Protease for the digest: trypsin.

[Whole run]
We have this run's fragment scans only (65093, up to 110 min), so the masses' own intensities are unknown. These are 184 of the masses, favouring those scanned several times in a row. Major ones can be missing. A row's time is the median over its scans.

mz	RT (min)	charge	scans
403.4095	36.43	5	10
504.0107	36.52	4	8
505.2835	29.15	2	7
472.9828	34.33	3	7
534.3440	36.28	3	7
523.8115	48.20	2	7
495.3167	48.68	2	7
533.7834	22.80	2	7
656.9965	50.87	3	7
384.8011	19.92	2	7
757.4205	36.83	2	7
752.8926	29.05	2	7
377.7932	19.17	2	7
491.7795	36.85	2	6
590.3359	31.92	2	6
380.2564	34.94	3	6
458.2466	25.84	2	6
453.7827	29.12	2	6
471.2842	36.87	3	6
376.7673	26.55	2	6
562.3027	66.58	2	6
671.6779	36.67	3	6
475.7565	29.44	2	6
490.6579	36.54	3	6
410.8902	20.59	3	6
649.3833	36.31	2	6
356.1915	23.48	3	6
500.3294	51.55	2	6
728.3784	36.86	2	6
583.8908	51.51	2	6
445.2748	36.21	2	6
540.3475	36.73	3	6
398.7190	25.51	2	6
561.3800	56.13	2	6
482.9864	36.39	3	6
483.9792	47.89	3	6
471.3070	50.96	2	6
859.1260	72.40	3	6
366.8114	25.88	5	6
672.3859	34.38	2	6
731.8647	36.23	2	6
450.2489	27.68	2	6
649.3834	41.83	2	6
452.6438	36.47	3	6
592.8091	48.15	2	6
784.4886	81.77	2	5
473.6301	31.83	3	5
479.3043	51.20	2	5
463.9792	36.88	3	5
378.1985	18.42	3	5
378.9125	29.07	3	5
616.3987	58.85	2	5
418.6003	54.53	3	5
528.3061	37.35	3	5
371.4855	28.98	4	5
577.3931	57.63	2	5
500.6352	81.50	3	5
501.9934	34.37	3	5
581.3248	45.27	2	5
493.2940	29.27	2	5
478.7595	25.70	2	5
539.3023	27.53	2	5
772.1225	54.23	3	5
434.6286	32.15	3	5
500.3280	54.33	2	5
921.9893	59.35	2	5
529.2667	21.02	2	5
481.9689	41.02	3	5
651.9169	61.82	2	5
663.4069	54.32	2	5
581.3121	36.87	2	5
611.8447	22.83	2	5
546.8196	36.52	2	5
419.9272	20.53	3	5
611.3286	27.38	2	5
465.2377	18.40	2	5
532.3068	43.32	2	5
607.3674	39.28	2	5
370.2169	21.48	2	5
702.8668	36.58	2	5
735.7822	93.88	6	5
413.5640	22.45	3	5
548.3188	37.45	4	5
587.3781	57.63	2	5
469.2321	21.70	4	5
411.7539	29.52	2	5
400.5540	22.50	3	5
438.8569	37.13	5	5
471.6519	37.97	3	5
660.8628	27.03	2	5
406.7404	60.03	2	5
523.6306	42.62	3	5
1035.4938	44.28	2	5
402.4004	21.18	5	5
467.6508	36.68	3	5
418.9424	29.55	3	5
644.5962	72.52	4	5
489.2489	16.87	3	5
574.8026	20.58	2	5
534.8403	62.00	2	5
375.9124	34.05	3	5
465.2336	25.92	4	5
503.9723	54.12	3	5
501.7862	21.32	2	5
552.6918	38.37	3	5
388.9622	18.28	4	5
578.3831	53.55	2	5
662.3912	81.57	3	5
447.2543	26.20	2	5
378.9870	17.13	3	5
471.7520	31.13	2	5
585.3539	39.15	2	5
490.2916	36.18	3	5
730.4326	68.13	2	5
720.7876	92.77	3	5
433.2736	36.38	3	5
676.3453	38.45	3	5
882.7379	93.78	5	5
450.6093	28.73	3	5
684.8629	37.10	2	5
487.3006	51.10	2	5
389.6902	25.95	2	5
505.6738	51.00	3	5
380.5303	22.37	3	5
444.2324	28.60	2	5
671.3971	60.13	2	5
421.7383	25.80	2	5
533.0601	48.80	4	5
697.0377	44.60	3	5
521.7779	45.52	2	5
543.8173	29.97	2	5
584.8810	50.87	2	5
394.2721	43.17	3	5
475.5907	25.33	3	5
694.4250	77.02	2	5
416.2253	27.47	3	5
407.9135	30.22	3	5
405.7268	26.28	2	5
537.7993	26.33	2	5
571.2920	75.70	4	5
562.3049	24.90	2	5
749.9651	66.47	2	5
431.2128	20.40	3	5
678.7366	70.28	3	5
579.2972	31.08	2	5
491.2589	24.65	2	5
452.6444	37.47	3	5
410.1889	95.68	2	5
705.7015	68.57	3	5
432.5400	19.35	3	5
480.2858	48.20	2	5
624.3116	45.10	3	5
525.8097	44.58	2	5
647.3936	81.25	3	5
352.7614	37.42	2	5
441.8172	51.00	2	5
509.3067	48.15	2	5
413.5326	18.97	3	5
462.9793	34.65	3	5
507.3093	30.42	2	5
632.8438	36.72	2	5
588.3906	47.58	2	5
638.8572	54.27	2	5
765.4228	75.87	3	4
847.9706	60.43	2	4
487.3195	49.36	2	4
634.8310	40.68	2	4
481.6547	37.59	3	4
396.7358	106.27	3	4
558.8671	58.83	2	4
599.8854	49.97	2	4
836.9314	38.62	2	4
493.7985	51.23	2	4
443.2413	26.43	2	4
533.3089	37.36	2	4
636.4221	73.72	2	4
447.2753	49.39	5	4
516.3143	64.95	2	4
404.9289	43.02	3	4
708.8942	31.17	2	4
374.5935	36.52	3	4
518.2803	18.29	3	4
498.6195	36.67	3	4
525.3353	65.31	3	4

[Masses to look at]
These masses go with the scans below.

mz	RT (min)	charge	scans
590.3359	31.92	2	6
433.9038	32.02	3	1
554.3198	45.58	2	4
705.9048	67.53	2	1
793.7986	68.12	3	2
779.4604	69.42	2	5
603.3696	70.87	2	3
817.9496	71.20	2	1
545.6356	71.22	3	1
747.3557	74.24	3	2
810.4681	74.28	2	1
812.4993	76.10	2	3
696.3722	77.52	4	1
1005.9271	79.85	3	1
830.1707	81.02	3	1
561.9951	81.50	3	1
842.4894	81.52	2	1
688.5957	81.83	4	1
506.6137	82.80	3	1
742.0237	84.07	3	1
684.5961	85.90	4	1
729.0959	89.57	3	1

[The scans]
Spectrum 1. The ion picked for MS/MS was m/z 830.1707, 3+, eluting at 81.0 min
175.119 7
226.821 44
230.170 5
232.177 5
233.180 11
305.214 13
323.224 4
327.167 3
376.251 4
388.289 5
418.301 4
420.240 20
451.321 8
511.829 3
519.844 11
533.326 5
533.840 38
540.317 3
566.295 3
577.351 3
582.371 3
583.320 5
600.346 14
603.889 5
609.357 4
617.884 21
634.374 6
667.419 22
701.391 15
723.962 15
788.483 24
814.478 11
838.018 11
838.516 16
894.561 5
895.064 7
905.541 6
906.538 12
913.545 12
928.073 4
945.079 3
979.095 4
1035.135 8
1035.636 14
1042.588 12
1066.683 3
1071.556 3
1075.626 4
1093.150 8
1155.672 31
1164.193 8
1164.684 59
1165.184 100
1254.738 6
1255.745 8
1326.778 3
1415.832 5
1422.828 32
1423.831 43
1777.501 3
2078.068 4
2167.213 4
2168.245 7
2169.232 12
Sequence: (tmtpro)-DLTK(tmtpro)PAVLEVITPTQVR (confidence 99%)
What each peak is: 175.119 = y(1) | 305.214 = cleaved tag | 327.167 = int. PTQ | 420.240 = b(1) | 533.326 = b(2) | 533.840 = b(4)++ | 582.371 = b(5)++ | 583.320 = y(5)-NH3 | 600.346 = y(5) | 609.357 = int. PAVLEV | 617.884 = b(6)++ | 634.374 = b(3) | 667.419 = b(7)++ | 701.391 = y(6) | 723.962 = b(8)++ | 788.483 = b(9)++ | 814.478 = y(7) | 838.018 = b(10)++ | 838.516 = b(10)++ isotope | 894.561 = b(11)++ | 895.064 = b(11)++ isotope | 913.545 = y(8) | 928.073 = y(14)++ | 945.079 = b(12)++ | 1035.135 = y(16)++ | 1035.636 = y(16)++ isotope | 1042.588 = y(9) | 1066.683 = b(4) | 1155.672 = y(10) | 1254.738 = y(11) | 1255.745 = y(11) isotope | 1422.828 = y(13) | 1423.831 = y(13) isotope

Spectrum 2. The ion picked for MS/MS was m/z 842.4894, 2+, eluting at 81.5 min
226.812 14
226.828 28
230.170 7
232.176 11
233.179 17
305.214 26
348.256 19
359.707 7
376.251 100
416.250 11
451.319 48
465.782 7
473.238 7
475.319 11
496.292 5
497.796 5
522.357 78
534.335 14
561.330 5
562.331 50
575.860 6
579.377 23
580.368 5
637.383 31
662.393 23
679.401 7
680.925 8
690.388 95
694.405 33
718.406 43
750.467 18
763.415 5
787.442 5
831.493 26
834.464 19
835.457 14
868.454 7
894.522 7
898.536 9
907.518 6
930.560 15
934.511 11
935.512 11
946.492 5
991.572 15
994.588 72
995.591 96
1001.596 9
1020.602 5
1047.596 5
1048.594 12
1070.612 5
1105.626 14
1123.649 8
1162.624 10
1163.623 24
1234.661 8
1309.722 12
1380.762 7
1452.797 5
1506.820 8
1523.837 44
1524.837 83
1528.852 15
Sequence: (tmtpro)-AWQPFLDAK(tmtpro) (confidence 99%)
What each peak is: 305.214 = cleaved tag | 348.256 = a(1) | 376.251 = b(1) | 451.319 = y(1) | 473.238 = int. PFLD | 497.796 = y(6)++ | 522.357 = y(2) | 534.335 = a(2) | 562.331 = b(2) | 637.383 = y(3) | 662.393 = a(3) | 690.388 = b(3) | 750.467 = y(4) | 787.442 = b(4) | 934.511 = b(5) | 935.512 = b(5) isotope | 994.588 = y(6) | 1047.596 = b(6) | 1105.626 = y(7)-NH3 | 1162.624 = b(7)
Another precursor seems to contribute: (tmtpro)-AVQDLVASLM(ox)TSPSINGAK(tmtpro), 3+, precursor 842.81. Ions: 475.319 = b(2) | 579.377 = y(3) | 718.406 = b(4) | 831.493 = b(5) | 930.560 = b(6) | 1001.596 = b(7)

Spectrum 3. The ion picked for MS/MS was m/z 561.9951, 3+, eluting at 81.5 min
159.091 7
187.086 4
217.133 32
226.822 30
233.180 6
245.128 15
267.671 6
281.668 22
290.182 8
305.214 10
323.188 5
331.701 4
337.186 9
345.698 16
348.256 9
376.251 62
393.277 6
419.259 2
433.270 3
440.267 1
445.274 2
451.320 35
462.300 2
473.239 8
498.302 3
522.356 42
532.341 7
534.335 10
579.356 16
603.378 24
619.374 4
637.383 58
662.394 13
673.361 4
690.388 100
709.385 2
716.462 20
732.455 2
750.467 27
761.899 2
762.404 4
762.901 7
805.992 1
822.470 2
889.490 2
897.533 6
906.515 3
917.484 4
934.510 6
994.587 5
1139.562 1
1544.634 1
Same neutral mass as scan 2, at another charge and at about the same time. Recurring here: scan 2's b(1), b(3), b(5), y(1), y(2), y(3), y(4) and y(6).
Sequence: (tmtpro)-AWQPFLDAK(tmtpro) (confidence 99%)
What each peak is: 159.091 = Imm-W | 217.133 = int. PF-CO | 245.128 = int. PF | 305.214 = cleaved tag | 348.256 = a(1) | 376.251 = b(1) | 440.267 = y(5)-H2O++ | 451.320 = y(1) | 473.239 = int. PFLD | 522.356 = y(2) | 534.335 = a(2) | 619.374 = y(3)-H2O | 637.383 = y(3) | 662.394 = a(3) | 673.361 = b(3)-NH3 | 690.388 = b(3) | 732.455 = y(4)-H2O | 750.467 = y(4) | 897.533 = y(5) | 906.515 = a(5) | 917.484 = b(5)-NH3 | 934.510 = b(5) | 994.587 = y(6)

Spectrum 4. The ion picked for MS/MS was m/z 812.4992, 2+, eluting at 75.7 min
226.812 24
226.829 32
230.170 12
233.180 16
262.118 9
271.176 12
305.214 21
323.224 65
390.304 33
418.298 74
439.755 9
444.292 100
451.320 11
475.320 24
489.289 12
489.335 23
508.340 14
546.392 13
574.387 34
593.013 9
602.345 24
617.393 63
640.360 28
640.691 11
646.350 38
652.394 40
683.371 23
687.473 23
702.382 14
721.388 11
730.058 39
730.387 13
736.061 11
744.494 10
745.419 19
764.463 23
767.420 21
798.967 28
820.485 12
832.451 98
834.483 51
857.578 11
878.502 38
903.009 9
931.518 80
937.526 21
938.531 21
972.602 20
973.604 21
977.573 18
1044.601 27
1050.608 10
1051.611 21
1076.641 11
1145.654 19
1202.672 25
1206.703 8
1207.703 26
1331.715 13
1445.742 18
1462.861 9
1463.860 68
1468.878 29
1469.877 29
Sequence: (tmtpro)-IGVLGLN(deam)GSGK(tmtpro) (confidence 99%)
What each peak is: 305.214 = cleaved tag | 390.304 = a(1) | 418.298 = b(1) | 451.320 = y(1) | 475.320 = b(2) | 508.340 = y(2) | 546.392 = a(3) | 574.387 = b(3) | 652.394 = y(4) | 687.473 = b(4) | 744.494 = b(5) | 767.420 = y(5) | 857.578 = b(6) | 937.526 = y(7) | 938.531 = y(7) isotope | 972.602 = b(7) | 973.604 = b(7) isotope | 1050.608 = y(8) | 1206.703 = y(10)

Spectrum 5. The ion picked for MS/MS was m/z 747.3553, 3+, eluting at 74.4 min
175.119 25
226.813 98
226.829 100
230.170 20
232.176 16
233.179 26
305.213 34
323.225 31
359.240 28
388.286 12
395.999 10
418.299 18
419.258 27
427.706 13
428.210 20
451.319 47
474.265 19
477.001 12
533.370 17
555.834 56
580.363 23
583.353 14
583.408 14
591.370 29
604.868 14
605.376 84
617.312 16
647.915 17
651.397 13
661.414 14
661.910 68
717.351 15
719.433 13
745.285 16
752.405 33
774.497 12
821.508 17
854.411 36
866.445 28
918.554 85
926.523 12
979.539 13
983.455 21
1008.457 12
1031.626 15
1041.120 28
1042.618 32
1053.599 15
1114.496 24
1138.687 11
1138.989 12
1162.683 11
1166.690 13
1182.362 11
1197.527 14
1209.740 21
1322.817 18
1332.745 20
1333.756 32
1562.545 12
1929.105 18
Sequence: (tmtpro)-NWFNLM(ox)MEHQDDLAR (confidence 95%)
What each peak is: 175.119 = y(1) | 305.213 = cleaved tag | 359.240 = y(3) | 419.258 = b(1) | 427.706 = y(7)++ | 474.265 = y(4) | 717.351 = y(6) | 752.405 = b(3) | 854.411 = y(7) | 866.445 = b(4) | 979.539 = b(5) | 983.455 = y(8) | 1114.496 = y(9) | 1197.527 = y(10)-CH4SO

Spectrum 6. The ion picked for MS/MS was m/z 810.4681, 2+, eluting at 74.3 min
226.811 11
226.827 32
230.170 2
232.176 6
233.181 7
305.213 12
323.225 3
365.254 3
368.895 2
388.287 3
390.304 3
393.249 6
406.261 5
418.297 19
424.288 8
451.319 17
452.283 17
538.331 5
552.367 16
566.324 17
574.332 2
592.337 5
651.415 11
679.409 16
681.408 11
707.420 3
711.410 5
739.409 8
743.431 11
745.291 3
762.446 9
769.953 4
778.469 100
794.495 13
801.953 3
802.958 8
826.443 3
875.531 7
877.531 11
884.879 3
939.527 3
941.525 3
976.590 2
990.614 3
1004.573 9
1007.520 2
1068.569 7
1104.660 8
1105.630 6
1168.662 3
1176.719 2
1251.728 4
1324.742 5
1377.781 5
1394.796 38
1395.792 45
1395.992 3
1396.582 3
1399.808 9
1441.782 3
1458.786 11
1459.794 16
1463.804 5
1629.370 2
Sequence: (tmtpro)-FNLM(ox)LETK(tmtpro) (confidence 99%)
What each peak is: 305.213 = cleaved tag | 424.288 = a(1) | 451.319 = y(1) | 452.283 = b(1) | 538.331 = a(2) | 552.367 = y(2) | 566.324 = b(2) | 651.415 = a(3) | 679.409 = b(3) | 681.408 = y(3) | 762.446 = b(4)-CH4SO | 778.469 = p-CH4SO++ | 794.495 = y(4) | 801.953 = p-NH3++ | 826.443 = b(4) | 875.531 = b(5)-CH4SO | 877.531 = y(5)-CH4SO | 939.527 = b(5) | 941.525 = y(5) | 990.614 = y(6)-CH4SO | 1004.573 = b(6)-CH4SO | 1068.569 = b(6) | 1104.660 = y(7)-CH4SO | 1168.662 = y(7)

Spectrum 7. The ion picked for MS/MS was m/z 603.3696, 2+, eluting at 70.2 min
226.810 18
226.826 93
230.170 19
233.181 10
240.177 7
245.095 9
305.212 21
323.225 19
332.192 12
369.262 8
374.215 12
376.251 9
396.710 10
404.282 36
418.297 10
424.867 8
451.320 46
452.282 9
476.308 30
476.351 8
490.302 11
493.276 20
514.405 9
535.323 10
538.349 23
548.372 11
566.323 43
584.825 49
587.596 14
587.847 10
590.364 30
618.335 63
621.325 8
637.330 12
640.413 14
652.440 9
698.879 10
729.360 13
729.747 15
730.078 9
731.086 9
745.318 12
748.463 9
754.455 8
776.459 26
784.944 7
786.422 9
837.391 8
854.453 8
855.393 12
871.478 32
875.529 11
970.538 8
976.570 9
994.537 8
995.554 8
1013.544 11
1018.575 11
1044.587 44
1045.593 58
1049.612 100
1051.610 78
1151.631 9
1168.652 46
Sequence: (tmtpro)-FNPLVVGR (confidence 60%); other (confidence 40%)
What each peak is: 305.212 = cleaved tag | 452.282 = b(1) | 566.323 = b(2) | 640.413 = y(6) | 748.463 = a(4) | 754.455 = y(7) | 776.459 = b(4) | 875.529 = b(5)

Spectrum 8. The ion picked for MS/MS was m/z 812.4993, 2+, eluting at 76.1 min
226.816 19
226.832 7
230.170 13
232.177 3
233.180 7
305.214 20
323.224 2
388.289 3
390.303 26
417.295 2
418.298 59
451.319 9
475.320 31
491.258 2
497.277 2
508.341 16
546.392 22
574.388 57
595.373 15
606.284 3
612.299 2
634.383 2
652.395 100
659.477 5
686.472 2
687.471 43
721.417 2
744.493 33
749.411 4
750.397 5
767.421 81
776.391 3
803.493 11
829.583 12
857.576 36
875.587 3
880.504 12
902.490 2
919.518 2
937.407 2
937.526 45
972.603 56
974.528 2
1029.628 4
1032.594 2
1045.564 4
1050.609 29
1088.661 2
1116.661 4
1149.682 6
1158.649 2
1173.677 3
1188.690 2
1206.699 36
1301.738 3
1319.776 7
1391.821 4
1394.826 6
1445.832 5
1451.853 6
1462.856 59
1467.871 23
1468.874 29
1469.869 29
The same precursor as scan 4 and at about the same time. Recurring here: that scan's b(7), y(1), y(2), y(4), y(5), y(7), y(8) and y(10).
Sequence: (tmtpro)-IGVLGLN(deam)GSGK(tmtpro) (confidence 99%)
What each peak is: 305.214 = cleaved tag | 390.303 = a(1) | 418.298 = b(1) | 451.319 = y(1) | 475.320 = b(2) | 508.341 = y(2) | 546.392 = a(3) | 574.388 = b(3) | 595.373 = y(3) | 634.383 = y(4)-H2O | 652.395 = y(4) | 659.477 = a(4) | 687.471 = b(4) | 744.493 = b(5) | 749.411 = y(5)-H2O | 750.397 = y(5)-NH3 | 767.421 = y(5) | 803.493 = p-H2O++ | 829.583 = a(6) | 857.576 = b(6) | 880.504 = y(6) | 919.518 = y(7)-H2O | 937.526 = y(7) | 972.603 = b(7) | 1029.628 = b(8) | 1032.594 = y(8)-H2O | 1050.609 = y(8) | 1088.661 = a(9) | 1116.661 = b(9) | 1149.682 = y(9) | 1173.677 = b(10) | 1188.690 = y(10)-H2O | 1206.699 = y(10)

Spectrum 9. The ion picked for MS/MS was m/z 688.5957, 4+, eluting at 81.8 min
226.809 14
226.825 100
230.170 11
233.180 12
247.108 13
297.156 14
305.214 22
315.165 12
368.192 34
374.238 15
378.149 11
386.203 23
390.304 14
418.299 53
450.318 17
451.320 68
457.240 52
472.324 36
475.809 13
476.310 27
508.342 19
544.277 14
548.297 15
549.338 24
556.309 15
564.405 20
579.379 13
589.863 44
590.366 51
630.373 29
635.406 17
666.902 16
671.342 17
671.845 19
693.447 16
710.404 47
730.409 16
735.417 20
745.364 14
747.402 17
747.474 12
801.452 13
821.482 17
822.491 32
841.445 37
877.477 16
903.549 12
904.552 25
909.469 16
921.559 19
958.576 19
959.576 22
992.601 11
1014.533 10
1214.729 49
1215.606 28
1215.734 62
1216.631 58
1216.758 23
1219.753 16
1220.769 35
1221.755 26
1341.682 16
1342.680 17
Sequence: (tmtpro)-IMWVM(ox)YEHPETHFEELALR (confidence 90%)
What each peak is: 305.214 = cleaved tag | 390.304 = a(1) | 418.299 = b(1) | 472.324 = y(4) | 549.338 = b(2) | 671.342 = y(11)++ | 671.845 = y(11)++ isotope | 730.409 = y(6) | 735.417 = b(3) | 745.364 = b(9)-H2O++ | 877.477 = y(7) | 1014.533 = y(8) | 1341.682 = y(11) | 1342.680 = y(11) isotope

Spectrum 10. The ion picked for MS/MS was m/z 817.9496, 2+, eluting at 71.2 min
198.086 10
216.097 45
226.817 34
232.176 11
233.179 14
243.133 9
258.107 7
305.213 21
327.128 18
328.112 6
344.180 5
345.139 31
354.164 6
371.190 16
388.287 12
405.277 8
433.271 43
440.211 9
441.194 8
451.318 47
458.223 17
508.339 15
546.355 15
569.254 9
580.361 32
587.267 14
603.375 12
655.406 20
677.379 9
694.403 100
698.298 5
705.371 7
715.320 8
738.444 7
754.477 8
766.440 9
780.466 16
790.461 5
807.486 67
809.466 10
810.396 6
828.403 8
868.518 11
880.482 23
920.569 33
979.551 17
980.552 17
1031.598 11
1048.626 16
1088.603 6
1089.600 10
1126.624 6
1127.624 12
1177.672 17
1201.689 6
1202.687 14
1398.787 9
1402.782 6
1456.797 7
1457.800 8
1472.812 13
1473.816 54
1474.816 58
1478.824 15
Sequence: NTELEQLINEK(tmtpro) (confidence 99%)
What each peak is: 198.086 = b(2)-H2O | 216.097 = b(2) | 243.133 = int. EL | 258.107 = int. EQ | 305.213 = cleaved tag | 327.128 = b(3)-H2O | 328.112 = b(3)-NH3 | 344.180 = int. TEL | 345.139 = b(3) | 371.190 = int. LEQ | 440.211 = b(4)-H2O | 441.194 = b(4)-NH3 | 451.318 = y(1) | 458.223 = b(4) | 569.254 = b(5)-H2O | 580.361 = y(2) | 587.267 = b(5) | 677.379 = y(3)-NH3 | 694.403 = y(3) | 698.298 = b(6)-NH3 | 715.320 = b(6) | 790.461 = y(4)-NH3 | 807.486 = y(4) | 810.396 = b(7)-H2O | 828.403 = b(7) | 920.569 = y(5) | 1031.598 = y(6)-NH3 | 1048.626 = y(6) | 1177.672 = y(7)

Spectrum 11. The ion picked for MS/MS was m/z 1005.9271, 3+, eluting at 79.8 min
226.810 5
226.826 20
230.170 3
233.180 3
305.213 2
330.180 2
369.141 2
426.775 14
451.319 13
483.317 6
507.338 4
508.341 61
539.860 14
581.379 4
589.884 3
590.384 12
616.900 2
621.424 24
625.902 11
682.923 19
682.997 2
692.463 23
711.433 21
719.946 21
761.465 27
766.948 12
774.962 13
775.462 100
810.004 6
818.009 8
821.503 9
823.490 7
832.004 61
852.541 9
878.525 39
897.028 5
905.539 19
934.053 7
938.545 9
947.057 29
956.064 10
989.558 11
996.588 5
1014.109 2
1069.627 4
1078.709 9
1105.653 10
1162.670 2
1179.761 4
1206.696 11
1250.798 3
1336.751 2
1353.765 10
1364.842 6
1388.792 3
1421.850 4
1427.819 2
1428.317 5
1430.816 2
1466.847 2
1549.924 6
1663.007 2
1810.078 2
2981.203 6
Sequence: (tmtpro)-K(tmtpro)DLLTANGQIFTVQGEAIGK(tmtpro) (confidence 99%)
What each peak is: 305.213 = cleaved tag | 426.775 = b(2)++ | 451.319 = y(1) | 483.317 = b(3)++ | 508.341 = y(2) | 539.860 = b(4)++ | 581.379 = b(5)-H2O++ | 590.384 = b(5)++ | 616.900 = b(6)-H2O++ | 621.424 = y(3) | 625.902 = b(6)++ | 682.923 = b(7)++ | 692.463 = y(4) | 711.433 = b(8)++ | 766.948 = b(9)-NH3++ | 775.462 = b(9)++ | 821.503 = y(5) | 823.490 = b(10)-NH3++ | 832.004 = b(10)++ | 852.541 = b(2) | 878.525 = y(6) | 897.028 = b(11)-NH3++ | 905.539 = b(11)++ | 947.057 = b(12)-H2O++ | 956.064 = b(12)++ | 989.558 = y(7)-NH3 | 996.588 = b(13)-H2O++ | 1069.627 = b(14)++ | 1078.709 = b(4) | 1105.653 = y(8) | 1162.670 = b(16)++ | 1179.761 = b(5) | 1206.696 = y(9) | 1250.798 = b(6) | 1336.751 = y(10)-NH3 | 1353.765 = y(10) | 1364.842 = b(7) | 1421.850 = b(8) | 1466.847 = y(11) | 1549.924 = b(9) | 1663.007 = b(10) | 1810.078 = b(11)

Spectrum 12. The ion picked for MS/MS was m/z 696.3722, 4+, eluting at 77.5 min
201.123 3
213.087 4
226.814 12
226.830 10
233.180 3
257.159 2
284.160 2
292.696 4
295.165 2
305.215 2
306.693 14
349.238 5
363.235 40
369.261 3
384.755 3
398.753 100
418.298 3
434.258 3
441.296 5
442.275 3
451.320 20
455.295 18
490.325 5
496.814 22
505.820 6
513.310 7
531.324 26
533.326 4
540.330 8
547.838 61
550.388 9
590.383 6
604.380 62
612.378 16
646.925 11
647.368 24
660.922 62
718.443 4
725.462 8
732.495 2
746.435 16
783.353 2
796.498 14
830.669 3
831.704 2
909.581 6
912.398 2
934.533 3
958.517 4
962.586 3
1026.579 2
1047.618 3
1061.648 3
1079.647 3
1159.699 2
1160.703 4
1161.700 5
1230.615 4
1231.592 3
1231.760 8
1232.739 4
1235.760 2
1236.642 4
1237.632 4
Sequence: (tmtpro)-EVNVPDIGGDEVEVTEVM(ox)VK(tmtpro) (confidence 90%)
What each peak is: 305.215 = cleaved tag | 398.753 = y(4)++ | 434.258 = b(1) | 451.320 = y(1) | 533.326 = b(2) | 550.388 = y(2) | 647.368 = b(3) | 718.443 = a(4) | 732.495 = y(4)-CH4SO | 746.435 = b(4) | 796.498 = y(4) | 958.517 = b(6) | 962.586 = y(6)-CH4SO | 1026.579 = y(6) | 1061.648 = y(7)-CH4SO

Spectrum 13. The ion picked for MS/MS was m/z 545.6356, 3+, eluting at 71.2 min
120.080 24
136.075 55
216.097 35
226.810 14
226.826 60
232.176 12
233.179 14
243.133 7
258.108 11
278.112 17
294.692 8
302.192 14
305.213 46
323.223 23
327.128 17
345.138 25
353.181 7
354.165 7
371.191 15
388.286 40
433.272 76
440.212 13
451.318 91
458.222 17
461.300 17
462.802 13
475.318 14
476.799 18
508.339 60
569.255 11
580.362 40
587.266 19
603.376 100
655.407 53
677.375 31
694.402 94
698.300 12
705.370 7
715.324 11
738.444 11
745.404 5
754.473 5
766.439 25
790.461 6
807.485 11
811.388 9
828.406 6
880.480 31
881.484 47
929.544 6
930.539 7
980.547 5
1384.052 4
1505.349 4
The same neutral mass as scan 10, at another charge and at about the same time. Recurring here: that scan's b(4), b(5), b(6), b(7), y(1), y(2), y(3) and y(4).
Sequence: NTELEQLINEK(tmtpro) (confidence 99%)
What each peak is: 216.097 = b(2) | 305.213 = cleaved tag | 327.128 = b(3)-H2O | 345.138 = b(3) | 353.181 = int. LEQ-H2O | 371.191 = int. LEQ | 440.212 = b(4)-H2O | 451.318 = y(1) | 458.222 = b(4) | 569.255 = b(5)-H2O | 580.362 = y(2) | 587.266 = b(5) | 677.375 = y(3)-NH3 | 694.402 = y(3) | 698.300 = b(6)-NH3 | 715.324 = b(6) | 790.461 = y(4)-NH3 | 807.485 = y(4) | 828.406 = b(7)

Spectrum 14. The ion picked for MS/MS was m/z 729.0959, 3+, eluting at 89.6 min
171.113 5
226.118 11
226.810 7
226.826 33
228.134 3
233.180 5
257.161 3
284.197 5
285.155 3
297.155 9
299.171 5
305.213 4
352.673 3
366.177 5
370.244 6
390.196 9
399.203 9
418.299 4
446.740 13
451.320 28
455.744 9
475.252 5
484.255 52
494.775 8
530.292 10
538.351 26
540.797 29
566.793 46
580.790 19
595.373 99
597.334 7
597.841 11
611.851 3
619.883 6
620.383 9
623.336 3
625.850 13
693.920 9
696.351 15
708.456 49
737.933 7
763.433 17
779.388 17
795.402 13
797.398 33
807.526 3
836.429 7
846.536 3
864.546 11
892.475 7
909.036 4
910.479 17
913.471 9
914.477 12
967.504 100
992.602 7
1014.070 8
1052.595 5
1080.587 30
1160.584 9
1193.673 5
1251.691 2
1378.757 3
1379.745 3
Sequence: (tmtpro)-EDFTIGILGAGVLGSK(tmtpro) (confidence 99%)
What each peak is: 171.113 = int. IG | 228.134 = int. AGV | 284.197 = int. IGI | 285.155 = int. GAGV | 299.171 = int. LGAG | 305.213 = cleaved tag | 451.320 = y(1) | 538.351 = y(2) | 595.373 = y(3) | 696.351 = b(3) | 708.456 = y(4) | 779.388 = b(4)-H2O | 797.398 = b(4) | 807.526 = y(5) | 846.536 = y(6)-H2O | 864.546 = y(6) | 892.475 = b(5)-H2O | 910.479 = b(5) | 967.504 = b(6) | 992.602 = y(8) | 1052.595 = a(7) | 1080.587 = b(7) | 1193.673 = b(8) | 1378.757 = b(11)

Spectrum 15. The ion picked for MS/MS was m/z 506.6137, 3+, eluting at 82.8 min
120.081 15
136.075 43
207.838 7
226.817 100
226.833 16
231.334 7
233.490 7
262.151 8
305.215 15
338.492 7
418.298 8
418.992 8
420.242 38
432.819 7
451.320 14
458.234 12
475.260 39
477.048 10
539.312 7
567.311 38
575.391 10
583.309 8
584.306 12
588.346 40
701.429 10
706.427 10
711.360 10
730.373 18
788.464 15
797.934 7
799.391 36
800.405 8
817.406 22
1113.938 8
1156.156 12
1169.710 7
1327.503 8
Sequence: (tmtpro)-DFYSLLNVSR (confidence 99%)
What each peak is: 120.081 = Imm-F | 136.075 = Imm-Y | 262.151 = y(2) | 305.215 = cleaved tag | 420.242 = b(1) | 458.234 = y(4)-NH3 | 475.260 = y(4) | 539.312 = a(2) | 567.311 = b(2) | 588.346 = y(5) | 701.429 = y(6) | 730.373 = b(3) | 788.464 = y(7) | 799.391 = b(4)-H2O | 817.406 = b(4)

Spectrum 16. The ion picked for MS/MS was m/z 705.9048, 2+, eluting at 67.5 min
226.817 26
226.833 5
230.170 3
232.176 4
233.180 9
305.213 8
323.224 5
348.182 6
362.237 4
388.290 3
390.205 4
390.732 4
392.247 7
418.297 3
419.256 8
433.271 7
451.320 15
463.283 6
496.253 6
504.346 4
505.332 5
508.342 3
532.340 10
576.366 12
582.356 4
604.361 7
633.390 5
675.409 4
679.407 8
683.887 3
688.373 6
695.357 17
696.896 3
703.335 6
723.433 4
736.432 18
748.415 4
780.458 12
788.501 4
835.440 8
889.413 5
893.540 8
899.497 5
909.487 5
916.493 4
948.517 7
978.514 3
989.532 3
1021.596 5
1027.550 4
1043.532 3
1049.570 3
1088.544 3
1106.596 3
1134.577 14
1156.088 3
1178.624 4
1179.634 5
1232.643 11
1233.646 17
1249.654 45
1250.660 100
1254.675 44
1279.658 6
Sequence: (tmtpro)-GTLFGLQTGGR (confidence 90%)
What each peak is: 305.213 = cleaved tag | 362.237 = b(1) | 390.205 = y(4) | 463.283 = b(2) | 576.366 = b(3) | 688.373 = y(7) | 696.896 = p-H2O++ | 723.433 = b(4) | 780.458 = b(5) | 835.440 = y(8) | 893.540 = b(6) | 948.517 = y(9) | 1021.596 = b(7) | 1049.570 = y(10)

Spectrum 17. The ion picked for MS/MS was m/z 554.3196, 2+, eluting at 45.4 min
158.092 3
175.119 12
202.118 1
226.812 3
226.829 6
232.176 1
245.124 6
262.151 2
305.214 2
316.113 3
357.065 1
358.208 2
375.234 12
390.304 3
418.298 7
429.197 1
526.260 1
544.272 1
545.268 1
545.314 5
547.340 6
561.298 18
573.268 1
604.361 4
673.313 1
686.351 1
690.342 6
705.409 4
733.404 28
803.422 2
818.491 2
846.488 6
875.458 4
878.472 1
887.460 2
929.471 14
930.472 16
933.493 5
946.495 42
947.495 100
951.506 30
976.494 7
Sequence: (tmtpro)-IEGEISR (confidence 95%)
What each peak is: 158.092 = y(1)-NH3 | 175.119 = y(1) | 245.124 = y(2)-NH3 | 262.151 = y(2) | 305.214 = cleaved tag | 316.113 = int. EGE | 358.208 = y(3)-NH3 | 375.234 = y(3) | 390.304 = a(1) | 418.298 = b(1) | 429.197 = int. EGEI | 544.272 = y(5)-NH3 | 545.314 = p-H2O++ | 547.340 = b(2) | 561.298 = y(5) | 604.361 = b(3) | 673.313 = y(6)-NH3 | 690.342 = y(6) | 705.409 = a(4) | 733.404 = b(4) | 818.491 = a(5) | 846.488 = b(5)

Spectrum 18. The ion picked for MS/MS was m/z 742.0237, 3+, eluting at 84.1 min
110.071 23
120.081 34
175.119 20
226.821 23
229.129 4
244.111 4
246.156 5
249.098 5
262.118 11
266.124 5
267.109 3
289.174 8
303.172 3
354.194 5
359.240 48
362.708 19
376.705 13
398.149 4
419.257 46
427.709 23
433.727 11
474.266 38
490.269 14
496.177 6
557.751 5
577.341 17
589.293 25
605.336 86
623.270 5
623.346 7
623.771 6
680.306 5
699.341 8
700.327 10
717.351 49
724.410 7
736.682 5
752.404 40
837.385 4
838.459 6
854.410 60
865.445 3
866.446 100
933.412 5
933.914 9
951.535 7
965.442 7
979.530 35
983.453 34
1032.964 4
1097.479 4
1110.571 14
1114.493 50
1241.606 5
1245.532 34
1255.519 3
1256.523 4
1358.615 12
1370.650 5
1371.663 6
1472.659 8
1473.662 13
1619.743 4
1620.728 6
Against scan 5, this peptide measures about 15.99 Da lighter. Shared peaks include scan 5's y(1), y(3), y(4), y(6), y(7), y(7)++, y(8) and y(9).
Sequence: (tmtpro)-NWFNLMMEHQDDLAR (confidence 99%)
What each peak is: 110.071 = Imm-H | 120.081 = Imm-F | 175.119 = y(1) | 229.129 = y(2)-NH3 | 246.156 = y(2) | 249.098 = int. EH-H2O | 262.118 = int. FN | 266.124 = int. HQ | 267.109 = int. EH | 359.240 = y(3) | 398.149 = int. MEH | 419.257 = b(1) | 427.709 = y(7)++ | 474.266 = y(4) | 496.177 = int. HQDD | 557.751 = y(9)++ | 577.341 = a(2) | 589.293 = y(5) | 605.336 = b(2) | 623.270 = y(10)++ | 623.771 = y(10)++ isotope | 699.341 = y(6)-H2O | 700.327 = y(6)-NH3 | 717.351 = y(6) | 724.410 = a(3) | 752.404 = b(3) | 837.385 = y(7)-NH3 | 854.410 = y(7) | 866.446 = b(4) | 933.412 = b(12)++ | 933.914 = b(12)++ isotope | 951.535 = a(5) | 965.442 = y(8)-H2O | 979.530 = b(5) | 983.453 = y(8) | 1110.571 = b(6) | 1114.493 = y(9) | 1241.606 = b(7) | 1245.532 = y(10) | 1358.615 = y(11) | 1370.650 = b(8) | 1371.663 = b(8) isotope | 1472.659 = y(12) | 1473.662 = y(12) isotope

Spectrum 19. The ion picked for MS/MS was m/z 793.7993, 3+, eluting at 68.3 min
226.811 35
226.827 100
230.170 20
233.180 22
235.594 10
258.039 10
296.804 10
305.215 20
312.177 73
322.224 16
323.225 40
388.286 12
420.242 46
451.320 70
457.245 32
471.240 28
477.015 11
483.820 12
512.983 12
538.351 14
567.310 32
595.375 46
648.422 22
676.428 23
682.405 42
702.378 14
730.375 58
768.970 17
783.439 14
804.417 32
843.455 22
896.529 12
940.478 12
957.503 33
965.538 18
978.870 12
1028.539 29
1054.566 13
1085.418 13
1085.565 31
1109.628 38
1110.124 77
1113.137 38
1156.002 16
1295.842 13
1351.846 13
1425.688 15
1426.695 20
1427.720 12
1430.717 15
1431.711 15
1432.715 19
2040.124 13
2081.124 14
Sequence: (tmtpro)-DFYINAGPGSGLK(tmtpro)K(tmtpro) (confidence 99%)
What each peak is: 305.215 = cleaved tag | 420.242 = b(1) | 451.320 = y(1) | 567.310 = b(2) | 676.428 = y(8)++ | 702.378 = a(3) | 730.375 = b(3) | 768.970 = y(10)++ | 843.455 = b(4) | 940.478 = b(5)-NH3 | 957.503 = b(5) | 1028.539 = b(6) | 1085.565 = b(7) | 1351.846 = y(8)

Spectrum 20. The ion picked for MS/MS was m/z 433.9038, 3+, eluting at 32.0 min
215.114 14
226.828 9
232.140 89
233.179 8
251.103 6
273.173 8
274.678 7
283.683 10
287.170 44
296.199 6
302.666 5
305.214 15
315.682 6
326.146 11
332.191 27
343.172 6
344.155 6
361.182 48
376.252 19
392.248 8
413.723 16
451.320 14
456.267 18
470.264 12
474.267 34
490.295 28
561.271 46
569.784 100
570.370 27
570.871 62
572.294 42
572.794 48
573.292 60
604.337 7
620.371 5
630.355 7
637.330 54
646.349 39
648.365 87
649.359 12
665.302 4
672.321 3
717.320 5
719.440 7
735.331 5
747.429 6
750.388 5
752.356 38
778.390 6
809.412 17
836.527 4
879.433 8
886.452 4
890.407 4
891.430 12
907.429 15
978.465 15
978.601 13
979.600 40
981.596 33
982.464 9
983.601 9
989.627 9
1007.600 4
Sequence: (tmtpro)-SRDYIEGR (confidence 99%)
What each peak is: 215.114 = y(2)-NH3 | 232.140 = y(2) | 274.678 = b(2)++ | 305.214 = cleaved tag | 332.191 = b(3)++ | 343.172 = y(3)-H2O | 344.155 = y(3)-NH3 | 361.182 = y(3) | 392.248 = b(1) | 413.723 = b(4)++ | 470.264 = b(5)++ | 474.267 = y(4) | 637.330 = y(5) | 646.349 = b(3)-NH3 | 735.331 = y(6)-NH3 | 752.356 = y(6) | 809.412 = b(4)-NH3 | 891.430 = y(7)-NH3

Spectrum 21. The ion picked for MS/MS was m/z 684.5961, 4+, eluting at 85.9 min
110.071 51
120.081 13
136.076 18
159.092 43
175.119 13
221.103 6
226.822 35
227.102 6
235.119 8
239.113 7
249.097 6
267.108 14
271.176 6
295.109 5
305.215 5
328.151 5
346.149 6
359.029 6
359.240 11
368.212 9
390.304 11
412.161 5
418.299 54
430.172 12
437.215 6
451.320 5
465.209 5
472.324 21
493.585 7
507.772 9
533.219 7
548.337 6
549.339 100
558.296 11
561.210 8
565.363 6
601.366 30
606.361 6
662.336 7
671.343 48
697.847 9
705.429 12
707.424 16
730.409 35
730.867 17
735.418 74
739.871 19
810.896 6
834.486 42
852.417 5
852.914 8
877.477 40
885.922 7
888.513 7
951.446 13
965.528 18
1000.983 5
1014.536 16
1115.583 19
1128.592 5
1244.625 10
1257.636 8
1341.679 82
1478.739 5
Relative to scan 9, the neutral mass is about 16.00 Da lighter. Recurring here: scan 9's b(2), b(3), y(4), y(6), y(7), y(8), y(11) and y(11)++.
Sequence: (tmtpro)-IMWVMYEHPETHFEELALR (confidence 99%)
What each peak is: 110.071 = Imm-H | 120.081 = Imm-F | 136.076 = Imm-Y | 159.092 = Imm-W | 175.119 = y(1) | 221.103 = int. TH-H2O | 227.102 = int. PE | 235.119 = int. HP | 239.113 = int. TH | 249.097 = int. EH-H2O | 267.108 = int. EH | 271.176 = y(2)-NH3 | 295.109 = int. MY | 305.215 = cleaved tag | 328.151 = int. PET | 359.240 = y(3) | 390.304 = a(1) | 412.161 = int. YEH-H2O | 418.299 = b(1) | 430.172 = int. YEH | 465.209 = int. HPET | 472.324 = y(4) | 493.585 = y(12)+++ | 507.772 = y(8)++ | 549.339 = b(2) | 558.296 = y(9)++ | 561.210 = int. MYEH | 601.366 = y(5) | 662.336 = y(11)-H2O++ | 671.343 = y(11)++ | 697.847 = b(8)++ | 707.424 = a(3) | 730.409 = y(6) | 730.867 = y(12)-H2O++ | 735.418 = b(3) | 739.871 = y(12)++ | 810.896 = b(10)++ | 834.486 = b(4) | 852.417 = b(11)-H2O++ | 852.914 = b(11)-H2O++ isotope | 877.477 = y(7) | 885.922 = y(14)++ | 951.446 = y(15)++ | 965.528 = b(5) | 1000.983 = y(16)++ | 1014.536 = y(8) | 1115.583 = y(9) | 1128.592 = b(6) | 1244.625 = y(10) | 1257.636 = b(7) | 1341.679 = y(11) | 1478.739 = y(12)

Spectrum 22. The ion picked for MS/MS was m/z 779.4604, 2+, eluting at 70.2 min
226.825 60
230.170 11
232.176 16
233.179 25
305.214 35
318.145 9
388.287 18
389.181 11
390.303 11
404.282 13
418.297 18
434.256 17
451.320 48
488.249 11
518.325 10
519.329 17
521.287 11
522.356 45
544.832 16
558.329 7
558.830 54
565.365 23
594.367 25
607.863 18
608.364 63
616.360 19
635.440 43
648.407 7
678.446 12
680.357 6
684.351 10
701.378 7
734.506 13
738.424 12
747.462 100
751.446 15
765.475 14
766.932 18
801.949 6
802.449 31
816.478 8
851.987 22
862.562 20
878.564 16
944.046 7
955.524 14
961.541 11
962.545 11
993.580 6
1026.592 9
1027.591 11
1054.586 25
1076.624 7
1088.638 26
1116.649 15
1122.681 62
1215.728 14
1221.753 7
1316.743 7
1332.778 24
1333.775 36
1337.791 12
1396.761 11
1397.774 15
Sequence: (tmtpro)-LM(ox)DLSINK(tmtpro) (confidence 99%)
What each peak is: 305.214 = cleaved tag | 390.303 = a(1) | 418.297 = b(1) | 451.320 = y(1) | 565.365 = y(2) | 616.360 = b(3)-CH4SO | 678.446 = y(3) | 680.357 = b(3) | 747.462 = y(4)-H2O | 765.475 = y(4) | 816.478 = b(5)-CH4SO | 878.564 = y(5) | 993.580 = b(6) | 1076.624 = y(7)-CH4SO
Another precursor seems to contribute: (tmtpro)-ESYK(tmtpro)VPYGAVLAK(tmtpro), 3+, precursor 779.80. Ions: 521.287 = b(2) | 522.356 = y(2) | 635.440 = y(3) | 684.351 = b(3) | 734.506 = y(4) | 862.562 = y(6) | 1116.649 = b(4) | 1122.681 = y(8) | 1215.728 = b(5) | 1221.753 = y(9)

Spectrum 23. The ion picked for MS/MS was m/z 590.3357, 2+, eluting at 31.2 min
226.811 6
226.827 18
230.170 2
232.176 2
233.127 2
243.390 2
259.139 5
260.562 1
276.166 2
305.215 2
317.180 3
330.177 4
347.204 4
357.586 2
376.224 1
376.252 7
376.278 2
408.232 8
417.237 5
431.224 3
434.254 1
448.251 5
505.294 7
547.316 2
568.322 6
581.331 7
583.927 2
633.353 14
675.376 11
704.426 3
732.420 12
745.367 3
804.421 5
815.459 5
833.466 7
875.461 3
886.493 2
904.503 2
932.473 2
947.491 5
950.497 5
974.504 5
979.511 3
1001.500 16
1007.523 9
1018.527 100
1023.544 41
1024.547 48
Sequence: (tmtpro)-AEQVTATR (confidence 99%)
What each peak is: 259.139 = y(2)-NH3 | 276.166 = y(2) | 305.215 = cleaved tag | 330.177 = y(3)-NH3 | 347.204 = y(3) | 376.252 = b(1) | 431.224 = y(4)-NH3 | 448.251 = y(4) | 505.294 = b(2) | 547.316 = y(5) | 581.331 = p-H2O++ | 633.353 = b(3) | 675.376 = y(6) | 704.426 = a(4) | 732.420 = b(4) | 804.421 = y(7) | 815.459 = b(5)-H2O | 833.466 = b(5) | 886.493 = b(6)-H2O | 904.503 = b(6)

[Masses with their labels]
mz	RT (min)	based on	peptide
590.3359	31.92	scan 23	(tmtpro)-AEQVTATR
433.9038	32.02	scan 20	(tmtpro)-SRDYIEGR
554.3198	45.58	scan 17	(tmtpro)-IEGEISR
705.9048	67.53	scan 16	(tmtpro)-GTLFGLQTGGR
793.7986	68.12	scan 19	(tmtpro)-DFYINAGPGSGLK(tmtpro)K(tmtpro)
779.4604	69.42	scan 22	(tmtpro)-LM(ox)DLSINK(tmtpro)
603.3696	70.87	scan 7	(tmtpro)-FNPLVVGR (uncertain)
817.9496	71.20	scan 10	NTELEQLINEK(tmtpro)
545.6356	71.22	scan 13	NTELEQLINEK(tmtpro)
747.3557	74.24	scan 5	(tmtpro)-NWFNLM(ox)MEHQDDLAR
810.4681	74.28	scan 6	(tmtpro)-FNLM(ox)LETK(tmtpro)
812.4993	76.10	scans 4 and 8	(tmtpro)-IGVLGLN(deam)GSGK(tmtpro)
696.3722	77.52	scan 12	(tmtpro)-EVNVPDIGGDEVEVTEVM(ox)VK(tmtpro)
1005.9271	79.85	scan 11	(tmtpro)-K(tmtpro)DLLTANGQIFTVQGEAIGK(tmtpro)
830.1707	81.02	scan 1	(tmtpro)-DLTK(tmtpro)PAVLEVITPTQVR
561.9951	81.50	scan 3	(tmtpro)-AWQPFLDAK(tmtpro)
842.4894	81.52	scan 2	(tmtpro)-AWQPFLDAK(tmtpro)
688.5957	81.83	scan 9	(tmtpro)-IMWVM(ox)YEHPETHFEELALR
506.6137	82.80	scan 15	(tmtpro)-DFYSLLNVSR
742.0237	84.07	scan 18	(tmtpro)-NWFNLMMEHQDDLAR
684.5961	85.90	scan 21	(tmtpro)-IMWVMYEHPETHFEELALR
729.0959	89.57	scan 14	(tmtpro)-EDFTIGILGAGVLGSK(tmtpro)